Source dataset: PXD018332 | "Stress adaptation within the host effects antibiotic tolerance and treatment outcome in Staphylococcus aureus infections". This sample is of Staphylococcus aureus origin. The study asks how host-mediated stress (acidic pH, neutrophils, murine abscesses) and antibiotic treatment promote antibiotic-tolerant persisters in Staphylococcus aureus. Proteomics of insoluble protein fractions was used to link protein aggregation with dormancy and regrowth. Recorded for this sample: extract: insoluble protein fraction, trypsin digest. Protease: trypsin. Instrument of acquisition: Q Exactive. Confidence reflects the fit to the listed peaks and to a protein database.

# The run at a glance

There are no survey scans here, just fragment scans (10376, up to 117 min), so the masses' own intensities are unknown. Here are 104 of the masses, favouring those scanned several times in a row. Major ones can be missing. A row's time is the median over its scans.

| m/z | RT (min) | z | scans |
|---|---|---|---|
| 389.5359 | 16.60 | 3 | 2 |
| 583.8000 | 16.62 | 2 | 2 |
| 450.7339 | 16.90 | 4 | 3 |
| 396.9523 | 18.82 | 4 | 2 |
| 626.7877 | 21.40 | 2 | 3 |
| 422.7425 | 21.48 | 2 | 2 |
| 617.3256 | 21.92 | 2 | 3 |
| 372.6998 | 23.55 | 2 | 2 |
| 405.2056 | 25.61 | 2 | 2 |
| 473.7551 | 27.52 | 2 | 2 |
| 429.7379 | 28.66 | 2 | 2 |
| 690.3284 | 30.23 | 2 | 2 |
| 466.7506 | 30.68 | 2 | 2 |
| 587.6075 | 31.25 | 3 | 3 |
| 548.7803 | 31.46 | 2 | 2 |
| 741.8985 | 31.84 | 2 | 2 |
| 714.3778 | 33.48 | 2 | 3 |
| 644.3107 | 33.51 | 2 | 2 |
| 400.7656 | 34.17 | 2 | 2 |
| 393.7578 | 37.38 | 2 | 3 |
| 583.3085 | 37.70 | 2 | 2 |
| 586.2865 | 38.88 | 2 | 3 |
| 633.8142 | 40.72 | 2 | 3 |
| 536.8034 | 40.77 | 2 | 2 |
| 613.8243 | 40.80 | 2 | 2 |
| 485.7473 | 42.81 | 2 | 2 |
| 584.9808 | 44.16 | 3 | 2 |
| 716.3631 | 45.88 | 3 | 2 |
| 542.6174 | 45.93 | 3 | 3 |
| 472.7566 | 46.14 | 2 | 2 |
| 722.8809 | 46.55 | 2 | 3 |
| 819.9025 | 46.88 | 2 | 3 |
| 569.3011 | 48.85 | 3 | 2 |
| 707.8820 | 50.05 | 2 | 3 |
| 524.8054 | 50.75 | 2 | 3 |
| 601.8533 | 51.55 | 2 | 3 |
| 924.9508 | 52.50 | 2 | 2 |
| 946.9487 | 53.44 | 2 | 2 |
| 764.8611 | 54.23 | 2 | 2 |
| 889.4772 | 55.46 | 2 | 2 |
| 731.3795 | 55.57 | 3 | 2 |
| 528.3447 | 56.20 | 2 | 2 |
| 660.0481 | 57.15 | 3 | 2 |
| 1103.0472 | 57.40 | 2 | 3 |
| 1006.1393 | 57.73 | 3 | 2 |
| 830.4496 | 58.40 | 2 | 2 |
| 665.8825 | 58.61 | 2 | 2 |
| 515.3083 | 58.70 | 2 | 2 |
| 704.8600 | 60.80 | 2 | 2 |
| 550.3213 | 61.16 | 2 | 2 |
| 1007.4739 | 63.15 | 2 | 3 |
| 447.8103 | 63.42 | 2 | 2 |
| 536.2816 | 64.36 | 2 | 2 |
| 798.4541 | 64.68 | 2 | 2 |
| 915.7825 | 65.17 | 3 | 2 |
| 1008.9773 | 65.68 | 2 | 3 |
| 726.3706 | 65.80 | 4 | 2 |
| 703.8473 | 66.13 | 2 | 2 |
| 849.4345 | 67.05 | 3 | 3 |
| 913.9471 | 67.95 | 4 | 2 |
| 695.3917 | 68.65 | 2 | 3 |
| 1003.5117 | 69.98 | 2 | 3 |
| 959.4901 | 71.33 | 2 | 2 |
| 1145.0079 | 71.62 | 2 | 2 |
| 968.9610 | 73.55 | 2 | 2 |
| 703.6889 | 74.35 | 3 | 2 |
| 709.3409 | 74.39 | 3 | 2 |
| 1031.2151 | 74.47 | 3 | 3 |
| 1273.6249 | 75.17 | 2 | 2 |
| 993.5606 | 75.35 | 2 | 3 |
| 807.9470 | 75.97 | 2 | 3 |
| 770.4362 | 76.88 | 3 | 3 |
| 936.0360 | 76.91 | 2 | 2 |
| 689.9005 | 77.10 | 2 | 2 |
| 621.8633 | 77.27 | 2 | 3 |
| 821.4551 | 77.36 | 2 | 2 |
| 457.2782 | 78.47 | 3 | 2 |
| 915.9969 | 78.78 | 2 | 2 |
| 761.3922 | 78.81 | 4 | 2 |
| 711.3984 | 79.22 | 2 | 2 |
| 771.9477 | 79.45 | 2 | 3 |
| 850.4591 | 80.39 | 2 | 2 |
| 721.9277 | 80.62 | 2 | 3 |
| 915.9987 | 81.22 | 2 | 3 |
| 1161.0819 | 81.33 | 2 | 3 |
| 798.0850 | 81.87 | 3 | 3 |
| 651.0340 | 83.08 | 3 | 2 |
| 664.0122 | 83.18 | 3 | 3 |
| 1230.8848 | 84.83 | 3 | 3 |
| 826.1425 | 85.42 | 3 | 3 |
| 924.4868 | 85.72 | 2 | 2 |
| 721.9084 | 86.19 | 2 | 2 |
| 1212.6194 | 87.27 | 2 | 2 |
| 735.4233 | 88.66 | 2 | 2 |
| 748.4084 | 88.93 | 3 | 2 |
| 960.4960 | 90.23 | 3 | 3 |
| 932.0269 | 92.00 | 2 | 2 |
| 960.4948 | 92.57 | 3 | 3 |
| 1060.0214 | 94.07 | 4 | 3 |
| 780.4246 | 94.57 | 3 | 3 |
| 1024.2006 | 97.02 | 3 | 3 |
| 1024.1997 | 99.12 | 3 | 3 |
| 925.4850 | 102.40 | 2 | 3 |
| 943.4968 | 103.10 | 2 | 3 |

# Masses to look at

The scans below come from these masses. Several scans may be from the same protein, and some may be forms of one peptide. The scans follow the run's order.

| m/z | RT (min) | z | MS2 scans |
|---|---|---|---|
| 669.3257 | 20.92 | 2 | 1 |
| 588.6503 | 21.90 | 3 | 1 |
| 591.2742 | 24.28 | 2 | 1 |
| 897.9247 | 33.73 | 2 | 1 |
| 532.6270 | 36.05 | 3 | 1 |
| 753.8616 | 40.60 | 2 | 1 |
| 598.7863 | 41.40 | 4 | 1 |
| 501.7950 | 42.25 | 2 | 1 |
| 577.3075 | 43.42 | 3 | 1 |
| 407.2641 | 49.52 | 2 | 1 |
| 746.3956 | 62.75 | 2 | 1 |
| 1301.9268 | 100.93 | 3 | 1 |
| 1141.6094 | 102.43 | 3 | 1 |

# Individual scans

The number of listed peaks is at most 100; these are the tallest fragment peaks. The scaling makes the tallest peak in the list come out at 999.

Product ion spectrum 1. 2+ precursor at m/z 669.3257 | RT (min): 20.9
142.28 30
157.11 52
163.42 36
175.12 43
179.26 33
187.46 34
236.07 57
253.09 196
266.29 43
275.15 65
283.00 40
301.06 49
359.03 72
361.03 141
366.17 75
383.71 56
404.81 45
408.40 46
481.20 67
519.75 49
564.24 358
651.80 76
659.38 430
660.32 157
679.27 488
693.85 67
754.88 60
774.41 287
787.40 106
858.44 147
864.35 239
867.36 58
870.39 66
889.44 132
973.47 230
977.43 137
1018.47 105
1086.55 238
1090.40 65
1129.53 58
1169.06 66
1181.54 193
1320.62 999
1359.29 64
Fragment assignments: 157.11 y1-H2O; 175.12 y1; 564.24 b4; 659.38 y6; 660.32 p-H2O++; 679.27 b5; 774.41 y7; 864.35 b7; 889.44 y8; 977.43 b8; 1018.47 y9; 1181.54 y10
Putative peptide: RYEDDGQLVSR [0.99]
Protein: 5-oxoprolinase subunit A (pxpA, P67622)

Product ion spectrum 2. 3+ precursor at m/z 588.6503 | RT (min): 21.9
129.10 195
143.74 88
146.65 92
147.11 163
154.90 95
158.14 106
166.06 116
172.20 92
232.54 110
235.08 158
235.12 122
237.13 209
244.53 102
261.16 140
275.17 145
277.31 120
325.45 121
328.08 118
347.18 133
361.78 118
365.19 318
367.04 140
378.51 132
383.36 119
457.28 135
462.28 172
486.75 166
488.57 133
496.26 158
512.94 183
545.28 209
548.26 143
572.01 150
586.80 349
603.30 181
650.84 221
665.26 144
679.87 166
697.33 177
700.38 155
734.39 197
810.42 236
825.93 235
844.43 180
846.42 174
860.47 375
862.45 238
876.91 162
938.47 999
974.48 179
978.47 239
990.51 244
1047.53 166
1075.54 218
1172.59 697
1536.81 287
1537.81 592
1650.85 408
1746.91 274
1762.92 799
Fragment assignments: 129.10 y1-H2O; 147.11 y1; 275.17 y3; 347.18 b3-H2O; 365.19 b3; 462.28 int HVKP; 512.94 y14+++; 586.80 y11++; 650.84 y12++; 679.87 b12++; 697.33 y6; 700.38 y13++; 810.42 y7; 825.93 y15++; 938.47 y9; 1075.54 y10; 1172.59 y11; 1536.81 y14; 1650.85 y15
Putative peptide: INHVKPHGALYQMGAK [0.99]
Protein: 5-oxoprolinase subunit A (pxpA, P67622)

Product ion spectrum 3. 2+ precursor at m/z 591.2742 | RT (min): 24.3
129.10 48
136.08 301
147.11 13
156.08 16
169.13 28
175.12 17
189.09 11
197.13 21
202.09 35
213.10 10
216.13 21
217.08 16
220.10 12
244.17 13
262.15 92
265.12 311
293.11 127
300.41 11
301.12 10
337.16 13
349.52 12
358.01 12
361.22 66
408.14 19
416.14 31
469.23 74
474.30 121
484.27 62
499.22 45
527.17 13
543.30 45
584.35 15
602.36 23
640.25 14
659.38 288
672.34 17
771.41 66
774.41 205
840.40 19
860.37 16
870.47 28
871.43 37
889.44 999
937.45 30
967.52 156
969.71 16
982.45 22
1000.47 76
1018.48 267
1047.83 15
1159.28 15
Relative to scan 1, this peptide measures about 156.10 Da lighter. Shared peaks include that scan's y1, y6, y7, y8 and y9. Shifted by that mass: that scan's b4 to 408.14 (b3 here).
Fragment assignments: 136.08 Imm-Y; 175.12 y1; 262.15 y2; 265.12 a2; 293.11 b2; 301.12 int DGQ; 361.22 y3; 408.14 b3; 416.14 int DDGQ; 474.30 y4; 584.35 y5-H2O; 602.36 y5; 659.38 y6; 774.41 y7; 871.43 y8-H2O; 889.44 y8; 1000.47 y9-H2O; 1018.48 y9
Putative peptide: YEDDGQLVSR [0.99]
Protein: 5-oxoprolinase subunit A (pxpA, P67622)

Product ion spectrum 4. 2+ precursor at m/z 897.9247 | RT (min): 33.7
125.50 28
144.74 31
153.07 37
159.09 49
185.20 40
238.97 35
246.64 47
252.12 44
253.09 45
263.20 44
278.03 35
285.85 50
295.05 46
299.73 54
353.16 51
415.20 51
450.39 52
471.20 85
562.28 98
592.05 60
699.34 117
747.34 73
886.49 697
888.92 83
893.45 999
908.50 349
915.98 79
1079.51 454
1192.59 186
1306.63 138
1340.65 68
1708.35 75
Fragment assignments: 159.09 Imm-W; 471.20 b5-H2O; 562.28 y5; 699.34 y6; 888.92 p-H2O++; 893.45 y8; 1079.51 y10; 1192.59 y11; 1306.63 y12
Putative peptide: GTGSWNLGEPPHEGTQK [0.90]
Protein: Low molecular weight protein-tyrosine-phosphatase PtpA (ptpA, P0C5D2)

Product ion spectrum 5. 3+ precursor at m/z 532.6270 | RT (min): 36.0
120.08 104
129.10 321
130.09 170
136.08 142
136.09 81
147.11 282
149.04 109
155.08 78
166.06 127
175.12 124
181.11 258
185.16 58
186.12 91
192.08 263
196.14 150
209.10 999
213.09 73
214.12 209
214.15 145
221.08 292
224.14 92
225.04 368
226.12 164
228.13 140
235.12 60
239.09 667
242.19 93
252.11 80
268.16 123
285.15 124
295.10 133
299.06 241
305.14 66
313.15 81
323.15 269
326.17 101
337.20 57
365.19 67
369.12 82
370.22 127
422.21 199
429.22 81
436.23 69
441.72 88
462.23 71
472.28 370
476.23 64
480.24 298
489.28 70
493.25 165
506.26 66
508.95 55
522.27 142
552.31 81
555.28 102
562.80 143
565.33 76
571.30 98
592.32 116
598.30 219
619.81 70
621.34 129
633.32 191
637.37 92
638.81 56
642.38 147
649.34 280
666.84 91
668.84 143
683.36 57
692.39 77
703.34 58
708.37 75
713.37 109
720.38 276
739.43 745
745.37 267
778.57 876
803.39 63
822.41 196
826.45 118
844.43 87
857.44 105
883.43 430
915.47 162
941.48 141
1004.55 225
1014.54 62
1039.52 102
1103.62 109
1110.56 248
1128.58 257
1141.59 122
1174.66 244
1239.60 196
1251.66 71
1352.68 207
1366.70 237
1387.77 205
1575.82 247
Fragment assignments: 129.10 y1-H2O; 130.09 y1-NH3; 147.11 y1; 181.11 a2; 209.10 b2; 228.13 int AVG; 242.19 y2-H2O; 268.16 int PGL; 285.15 int NVA; 305.14 b3-H2O; 323.15 b3; 326.17 int LPD; 365.19 int VGAH; 370.22 y7++; 422.21 b4; 429.22 b9++; 472.28 y4; 476.23 b5-NH3; 480.24 int PGLPD; 493.25 b5; 506.26 b11++; 508.95 y15+++; 552.31 y11++; 562.80 b12++; 592.32 b6; 621.34 a7; 637.37 y13++; 642.38 y6; 649.34 b7; 668.84 b14++; 692.39 a8; 720.38 b8; 739.43 y7; 857.44 b9; 1004.55 y10; 1103.62 y11; 1174.66 y12; 1387.77 y14
Putative peptide: AHNVAVGAHPGLPDLK [0.99]
Protein: 5-oxoprolinase subunit A (pxpA, P67622)

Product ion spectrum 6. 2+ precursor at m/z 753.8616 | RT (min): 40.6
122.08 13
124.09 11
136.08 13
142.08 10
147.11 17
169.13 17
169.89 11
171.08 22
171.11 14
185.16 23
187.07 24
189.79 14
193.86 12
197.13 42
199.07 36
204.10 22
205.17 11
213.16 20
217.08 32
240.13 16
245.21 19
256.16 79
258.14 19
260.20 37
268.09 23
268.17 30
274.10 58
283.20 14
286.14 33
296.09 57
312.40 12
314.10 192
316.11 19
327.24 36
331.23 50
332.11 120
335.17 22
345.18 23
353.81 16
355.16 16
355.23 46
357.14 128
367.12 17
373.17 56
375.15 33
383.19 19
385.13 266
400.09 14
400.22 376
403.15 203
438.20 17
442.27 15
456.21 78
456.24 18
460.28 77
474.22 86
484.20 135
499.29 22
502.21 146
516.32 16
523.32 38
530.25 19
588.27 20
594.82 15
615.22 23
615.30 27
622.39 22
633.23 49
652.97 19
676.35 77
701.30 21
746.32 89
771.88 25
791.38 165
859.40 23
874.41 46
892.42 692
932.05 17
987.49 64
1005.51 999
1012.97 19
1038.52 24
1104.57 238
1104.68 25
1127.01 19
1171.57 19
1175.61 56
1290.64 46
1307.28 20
Fragment assignments: 147.11 y1; 171.11 int AV; 185.16 int VI-CO; 187.07 int DA; 199.07 b2-H2O; 213.16 int VI; 217.08 b2; 260.20 y2; 274.10 int SDA; 286.14 int DAV; 314.10 b3-H2O; 316.11 int DEA; 331.23 y3; 332.11 b3; 373.17 int SDAV; 375.15 a4; 385.13 b4-H2O; 403.15 b4; 442.27 y4-H2O; 460.28 y4; 474.22 a5; 484.20 b5-H2O; 502.21 b5; 615.30 b6; 676.35 y6; 791.38 y7; 874.41 y8-H2O; 892.42 y8; 987.49 y9-H2O; 1005.51 y9; 1104.57 y10; 1175.61 y11; 1290.64 y12
Putative peptide: ESDAVITDTDEALK [0.99]
Protein: 5-oxoprolinase subunit A (pxpA, P67622)

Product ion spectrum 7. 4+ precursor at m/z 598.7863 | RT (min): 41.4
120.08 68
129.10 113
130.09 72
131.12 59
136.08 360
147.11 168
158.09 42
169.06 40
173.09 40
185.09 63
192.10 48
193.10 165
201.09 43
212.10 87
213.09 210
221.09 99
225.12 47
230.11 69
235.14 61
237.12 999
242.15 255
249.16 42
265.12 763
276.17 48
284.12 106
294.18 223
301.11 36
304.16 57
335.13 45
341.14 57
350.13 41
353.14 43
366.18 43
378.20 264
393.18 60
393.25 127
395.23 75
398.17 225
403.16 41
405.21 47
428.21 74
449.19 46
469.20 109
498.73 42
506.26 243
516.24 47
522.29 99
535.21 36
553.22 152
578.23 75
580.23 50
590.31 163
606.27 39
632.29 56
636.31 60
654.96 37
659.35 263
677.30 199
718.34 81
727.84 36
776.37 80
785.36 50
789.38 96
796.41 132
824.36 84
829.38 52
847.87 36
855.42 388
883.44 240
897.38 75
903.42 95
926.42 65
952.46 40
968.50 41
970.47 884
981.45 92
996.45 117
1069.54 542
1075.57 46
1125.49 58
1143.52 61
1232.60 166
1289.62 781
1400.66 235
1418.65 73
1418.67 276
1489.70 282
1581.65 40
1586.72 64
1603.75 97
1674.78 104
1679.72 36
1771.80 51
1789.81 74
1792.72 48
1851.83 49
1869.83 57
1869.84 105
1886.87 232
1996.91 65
Fragment assignments: 120.08 Imm-F; 129.10 y1-H2O; 130.09 y1-NH3; 136.08 Imm-Y; 147.11 y1; 173.09 int AE-CO; 185.09 int PD-CO; 193.10 int GY-CO; 201.09 int AE; 213.09 int PD; 221.09 int GY; 237.12 a2; 242.15 int IQ; 265.12 b2; 276.17 y2-H2O; 284.12 int PDA; 294.18 y2; 301.11 int DAN; 341.14 int QPD; 350.13 int EGY; 366.18 int HEV; 378.20 b3; 393.25 y3; 398.17 int PDAN; 405.21 int YIQ; 449.19 int SSHH; 469.20 int PDANA; 506.26 b4; 522.29 y4; 636.31 y11-H2O++; 659.35 y5; 718.34 b6; 789.38 b7; 796.41 y6; 829.38 y15-NH3++; 883.44 y7; 903.42 b8; 952.46 y8-H2O; 970.47 y8; 1069.54 y9; 1232.60 y10; 1289.62 y11; 1400.66 y12-H2O; 1418.67 y12; 1489.70 y13; 1586.72 y14-NH3; 1603.75 y14; 1674.78 y15; 1771.80 y16-H2O; 1789.81 y16; 1869.84 y17-NH3; 1886.87 y17; 1996.91 y18-H2O
Putative peptide: TYIQPDANAEGYVSSHHEVFK [0.99]
Protein: Ferredoxin--NADP reductase (SAV2372, Q99RQ5) (or a close relative)

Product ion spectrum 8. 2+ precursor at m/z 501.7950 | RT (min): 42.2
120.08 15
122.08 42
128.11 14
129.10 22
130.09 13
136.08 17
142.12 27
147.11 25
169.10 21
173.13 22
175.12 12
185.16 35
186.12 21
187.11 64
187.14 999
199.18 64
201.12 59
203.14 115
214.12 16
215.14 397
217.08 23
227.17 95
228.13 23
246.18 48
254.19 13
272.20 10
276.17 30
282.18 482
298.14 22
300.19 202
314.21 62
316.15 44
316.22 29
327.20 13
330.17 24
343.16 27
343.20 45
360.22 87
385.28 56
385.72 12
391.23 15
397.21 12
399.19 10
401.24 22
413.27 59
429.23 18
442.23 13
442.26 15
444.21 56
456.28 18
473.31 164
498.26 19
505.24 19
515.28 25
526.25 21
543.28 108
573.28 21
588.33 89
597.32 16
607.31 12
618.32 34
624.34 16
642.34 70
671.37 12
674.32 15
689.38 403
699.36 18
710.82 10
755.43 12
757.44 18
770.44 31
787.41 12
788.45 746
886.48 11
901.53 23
Fragment assignments: 129.10 y1-H2O; 130.09 y1-NH3; 147.11 y1; 173.13 int VT-CO; 186.12 int NV-CO; 187.14 a2; 201.12 int VT; 214.12 int NV; 215.14 b2; 217.08 int TD; 228.13 int LN; 246.18 y2; 298.14 int VTD-H2O; 314.21 b3; 316.15 int VTD; 327.20 int LNV; 330.17 int TDL; 343.16 int DLN; 343.20 y3-NH3; 360.22 y3; 385.72 y7-H2O++; 429.23 int LVTD; 442.23 int DLNV; 442.26 y8-H2O++; 444.21 int TDLN; 456.28 y4-NH3; 473.31 y4; 588.33 y5; 671.37 y6-H2O; 689.38 y6; 770.44 y7-H2O; 788.45 y7; 901.53 y8
Putative peptide: TLVTDLNVK [0.99]
Protein: Ferredoxin--NADP reductase (SAV2372, Q99RQ5) (or a close relative)

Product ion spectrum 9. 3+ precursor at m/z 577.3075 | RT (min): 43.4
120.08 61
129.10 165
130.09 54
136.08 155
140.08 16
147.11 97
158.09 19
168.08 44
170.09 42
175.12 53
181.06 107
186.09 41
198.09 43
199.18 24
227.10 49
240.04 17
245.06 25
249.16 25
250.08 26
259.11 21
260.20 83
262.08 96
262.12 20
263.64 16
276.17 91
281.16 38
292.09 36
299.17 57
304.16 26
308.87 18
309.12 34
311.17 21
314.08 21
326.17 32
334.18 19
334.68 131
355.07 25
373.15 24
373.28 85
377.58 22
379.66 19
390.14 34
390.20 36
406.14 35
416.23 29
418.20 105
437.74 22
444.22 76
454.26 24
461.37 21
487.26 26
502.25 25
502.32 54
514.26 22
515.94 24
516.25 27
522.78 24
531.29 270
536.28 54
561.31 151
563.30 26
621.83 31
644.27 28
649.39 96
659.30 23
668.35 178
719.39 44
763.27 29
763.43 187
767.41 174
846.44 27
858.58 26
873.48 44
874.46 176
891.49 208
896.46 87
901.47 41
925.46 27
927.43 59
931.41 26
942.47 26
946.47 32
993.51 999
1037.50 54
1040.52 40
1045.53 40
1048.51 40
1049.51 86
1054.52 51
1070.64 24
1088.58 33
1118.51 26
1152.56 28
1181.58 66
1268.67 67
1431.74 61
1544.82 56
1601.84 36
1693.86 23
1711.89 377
Fragment assignments: 120.08 Imm-F; 136.08 Imm-Y; 158.09 a2; 168.08 b2-H2O; 175.12 y1; 186.09 b2; 227.10 int PE; 276.17 int FK; 281.16 b3-H2O; 299.17 b3; 304.16 y2; 326.17 int PEV; 334.18 int GLY; 334.68 y5++; 418.20 y3; 444.22 b4-H2O; 454.26 int KPEV; 514.26 y4-NH3; 522.78 b9-H2O++; 531.29 y4; 561.31 y9++; 668.35 y5; 719.39 b6-H2O; 767.41 y6; 896.46 y7; 993.51 y8; 1045.53 b9-NH3; 1268.67 y10; 1431.74 y11; 1544.82 y12; 1601.84 y13
Putative peptide: QGLYFKPEVHLNER [0.99]
Protein: Ferredoxin--NADP reductase (SAV2372, Q99RQ5) (or a close relative)

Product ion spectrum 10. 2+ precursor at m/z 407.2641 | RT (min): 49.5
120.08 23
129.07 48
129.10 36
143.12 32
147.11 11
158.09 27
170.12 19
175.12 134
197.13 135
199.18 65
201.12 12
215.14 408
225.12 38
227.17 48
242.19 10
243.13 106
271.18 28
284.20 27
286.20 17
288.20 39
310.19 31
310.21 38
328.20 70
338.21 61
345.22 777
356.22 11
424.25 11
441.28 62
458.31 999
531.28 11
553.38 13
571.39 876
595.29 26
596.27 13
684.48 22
Fragment assignments: 158.09 y1-NH3; 175.12 y1; 199.18 int II-CO; 215.14 a2; 225.12 b2-H2O; 227.17 int II; 243.13 b2; 271.18 y2-NH3; 284.20 int ILG; 286.20 y5++; 288.20 y2; 328.20 y3-NH3; 338.21 b3-H2O; 345.22 y3; 356.22 b3; 441.28 y4-NH3; 458.31 y4; 571.39 y5; 684.48 y6
Putative peptide: EIILGIR [0.99]
Protein: Multiple sugar-binding transporter ATP-binding protein (msmX, A0A0U1MWF6)

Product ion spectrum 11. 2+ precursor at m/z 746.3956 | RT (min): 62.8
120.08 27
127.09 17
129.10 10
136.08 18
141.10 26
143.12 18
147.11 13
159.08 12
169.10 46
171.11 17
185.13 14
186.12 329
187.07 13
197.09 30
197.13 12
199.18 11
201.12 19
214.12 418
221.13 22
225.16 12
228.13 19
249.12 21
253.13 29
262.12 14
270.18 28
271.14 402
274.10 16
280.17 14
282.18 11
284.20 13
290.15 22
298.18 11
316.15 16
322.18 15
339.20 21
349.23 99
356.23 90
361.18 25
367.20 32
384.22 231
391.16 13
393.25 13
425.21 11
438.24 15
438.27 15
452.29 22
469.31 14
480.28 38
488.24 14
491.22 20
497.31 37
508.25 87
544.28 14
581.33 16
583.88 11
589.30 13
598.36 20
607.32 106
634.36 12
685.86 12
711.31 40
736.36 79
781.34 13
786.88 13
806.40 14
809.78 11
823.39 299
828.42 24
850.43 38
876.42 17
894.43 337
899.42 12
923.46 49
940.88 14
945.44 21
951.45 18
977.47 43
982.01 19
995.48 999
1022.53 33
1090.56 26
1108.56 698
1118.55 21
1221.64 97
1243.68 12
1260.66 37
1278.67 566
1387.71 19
Fragment assignments: 120.08 Imm-F; 143.12 int GL-CO; 159.08 int AS; 171.11 int GL; 186.12 a2; 187.07 int AD; 197.09 b2-NH3; 214.12 b2; 253.13 b3-H2O; 270.18 int VGL; 271.14 b3; 284.20 int GLI; 290.15 y2; 316.15 int SEV; 356.23 a4; 361.18 y3; 367.20 b4-NH3; 384.22 b4; 469.31 a5; 480.28 b5-NH3; 491.22 y4-NH3; 497.31 b5; 508.25 y4; 581.33 b6-NH3; 598.36 b6; 607.32 y5; 736.36 y6; 823.39 y7; 876.42 y8-H2O; 894.43 y8; 977.47 y9-H2O; 995.48 y9; 1090.56 y10-H2O; 1108.56 y10; 1221.64 y11; 1260.66 y12-H2O; 1278.67 y12
Putative peptide: NVGLITASEVFADR [0.99]
Protein: 5-oxoprolinase subunit A (pxpA, P67622)

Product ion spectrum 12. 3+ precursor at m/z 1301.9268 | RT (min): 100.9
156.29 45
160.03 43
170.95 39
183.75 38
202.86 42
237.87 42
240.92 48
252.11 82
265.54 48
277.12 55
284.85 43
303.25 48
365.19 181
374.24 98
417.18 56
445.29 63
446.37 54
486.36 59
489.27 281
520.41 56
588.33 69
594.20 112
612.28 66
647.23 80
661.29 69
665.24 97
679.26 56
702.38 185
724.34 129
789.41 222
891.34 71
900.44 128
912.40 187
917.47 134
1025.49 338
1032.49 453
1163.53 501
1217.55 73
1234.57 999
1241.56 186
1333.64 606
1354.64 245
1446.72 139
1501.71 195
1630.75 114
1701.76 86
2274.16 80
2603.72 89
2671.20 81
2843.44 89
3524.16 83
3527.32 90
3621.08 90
Fragment assignments: 252.11 b2; 277.12 int FE; 365.19 b3; 374.24 y3; 417.18 int PFDG; 489.27 y4; 588.33 y5; 612.28 b11-H2O++; 702.38 y6; 724.34 b6; 789.41 y7; 900.44 y8-NH3; 912.40 b8; 917.47 y8; 1025.49 b9; 1032.49 y9; 1163.53 y10; 1217.55 y11-NH3; 1234.57 y11; 1241.56 b11; 1333.64 y12; 1354.64 b12; 1446.72 y13; 1501.71 b13; 1630.75 b14
Putative peptide: HNIPFDGMISELFEATDDFDYIVAMDQSNVDNIK [0.99]
Protein: Low molecular weight protein-tyrosine-phosphatase PtpA (ptpA, P0C5D2)

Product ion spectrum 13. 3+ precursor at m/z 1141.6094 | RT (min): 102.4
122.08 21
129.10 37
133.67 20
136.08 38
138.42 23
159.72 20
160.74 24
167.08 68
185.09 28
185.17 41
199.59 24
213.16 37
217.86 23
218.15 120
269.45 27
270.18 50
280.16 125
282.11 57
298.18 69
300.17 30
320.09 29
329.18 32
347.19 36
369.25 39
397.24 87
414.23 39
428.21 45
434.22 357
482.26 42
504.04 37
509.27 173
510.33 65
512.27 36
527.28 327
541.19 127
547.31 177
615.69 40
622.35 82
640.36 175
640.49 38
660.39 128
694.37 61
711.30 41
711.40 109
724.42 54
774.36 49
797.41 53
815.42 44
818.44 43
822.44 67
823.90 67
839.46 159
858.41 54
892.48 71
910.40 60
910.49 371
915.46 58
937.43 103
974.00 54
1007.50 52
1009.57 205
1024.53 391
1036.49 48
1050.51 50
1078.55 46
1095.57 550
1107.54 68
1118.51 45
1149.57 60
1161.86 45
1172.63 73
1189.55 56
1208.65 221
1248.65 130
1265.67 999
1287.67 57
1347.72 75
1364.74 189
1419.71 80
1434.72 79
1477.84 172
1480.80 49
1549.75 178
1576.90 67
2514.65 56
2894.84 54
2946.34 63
Fragment assignments: 129.10 y1-H2O; 136.08 Imm-Y; 167.08 int PS-H2O; 185.09 int PS; 185.17 int VI-CO; 213.16 int VI; 218.15 y2; 270.18 int LVG; 280.16 int PSL-H2O; 298.18 int PSL; 329.18 y3-H2O; 347.19 y3; 369.25 int VLVG; 397.24 int PSLV; 428.21 b4; 434.22 y4; 509.27 b5-H2O; 510.33 int PSLVL; 527.28 b5; 541.19 int YDFD; 547.31 y5; 622.35 b6-H2O; 640.36 b6; 660.39 y6; 694.37 b7-NH3; 711.40 b7; 822.44 b8-NH3; 839.46 b8; 892.48 b9-H2O; 910.49 b9; 1007.50 y9-NH3; 1009.57 b10; 1024.53 y9; 1095.57 y10; 1172.63 b11; 1208.65 y11; 1248.65 y12-NH3; 1265.67 y12; 1287.67 b12; 1347.72 y13-NH3; 1364.74 y13; 1434.72 b13; 1477.84 y14; 1549.75 b14; 1576.90 y15
Putative peptide: EIANVIAQAVYDFDPSLVLVGLANSYLISEAK [0.98]
Protein: 5-oxoprolinase subunit A (pxpA, P67622)

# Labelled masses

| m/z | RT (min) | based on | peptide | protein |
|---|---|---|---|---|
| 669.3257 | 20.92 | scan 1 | RYEDDGQLVSR | pxpA |
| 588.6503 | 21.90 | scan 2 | INHVKPHGALYQMGAK | pxpA |
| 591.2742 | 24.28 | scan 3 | YEDDGQLVSR | pxpA |
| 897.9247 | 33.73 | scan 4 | GTGSWNLGEPPHEGTQK | ptpA |
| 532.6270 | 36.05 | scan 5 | AHNVAVGAHPGLPDLK | pxpA |
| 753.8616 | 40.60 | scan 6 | ESDAVITDTDEALK | pxpA |
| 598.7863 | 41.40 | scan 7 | TYIQPDANAEGYVSSHHEVFK | SAV2372 (or a close relative) |
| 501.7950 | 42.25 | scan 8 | TLVTDLNVK | SAV2372 (or a close relative) |
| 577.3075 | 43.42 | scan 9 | QGLYFKPEVHLNER | SAV2372 (or a close relative) |
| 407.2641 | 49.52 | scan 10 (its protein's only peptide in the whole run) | EIILGIR | msmX (rests on one peptide) |
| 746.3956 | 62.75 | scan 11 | NVGLITASEVFADR | pxpA |
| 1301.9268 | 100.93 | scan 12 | HNIPFDGMISELFEATDDFDYIVAMDQSNVDNIK | ptpA |
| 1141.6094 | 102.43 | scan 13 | EIANVIAQAVYDFDPSLVLVGLANSYLISEAK | pxpA |

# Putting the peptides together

- Scans 1, 2, 3, 5, 6, 11 and 13: 7 peptides of 5-oxoprolinase subunit A (pxpA, P67622). These scans cover residues 54-69, 105-120, 123-179 and 181-194 of its 250 residues.
- Scans 4 and 12: 2 peptides of Low molecular weight protein-tyrosine-phosphatase PtpA (ptpA, P0C5D2). These scans cover residues 40-56 and 61-94 of its 154 residues.
- Scans 7, 8 and 9: 3 peptides of Ferredoxin--NADP reductase (SAV2372, Q99RQ5). These scans cover residues 69-82, 191-199 and 312-332 of its 344 residues. Each could also come from a close relative.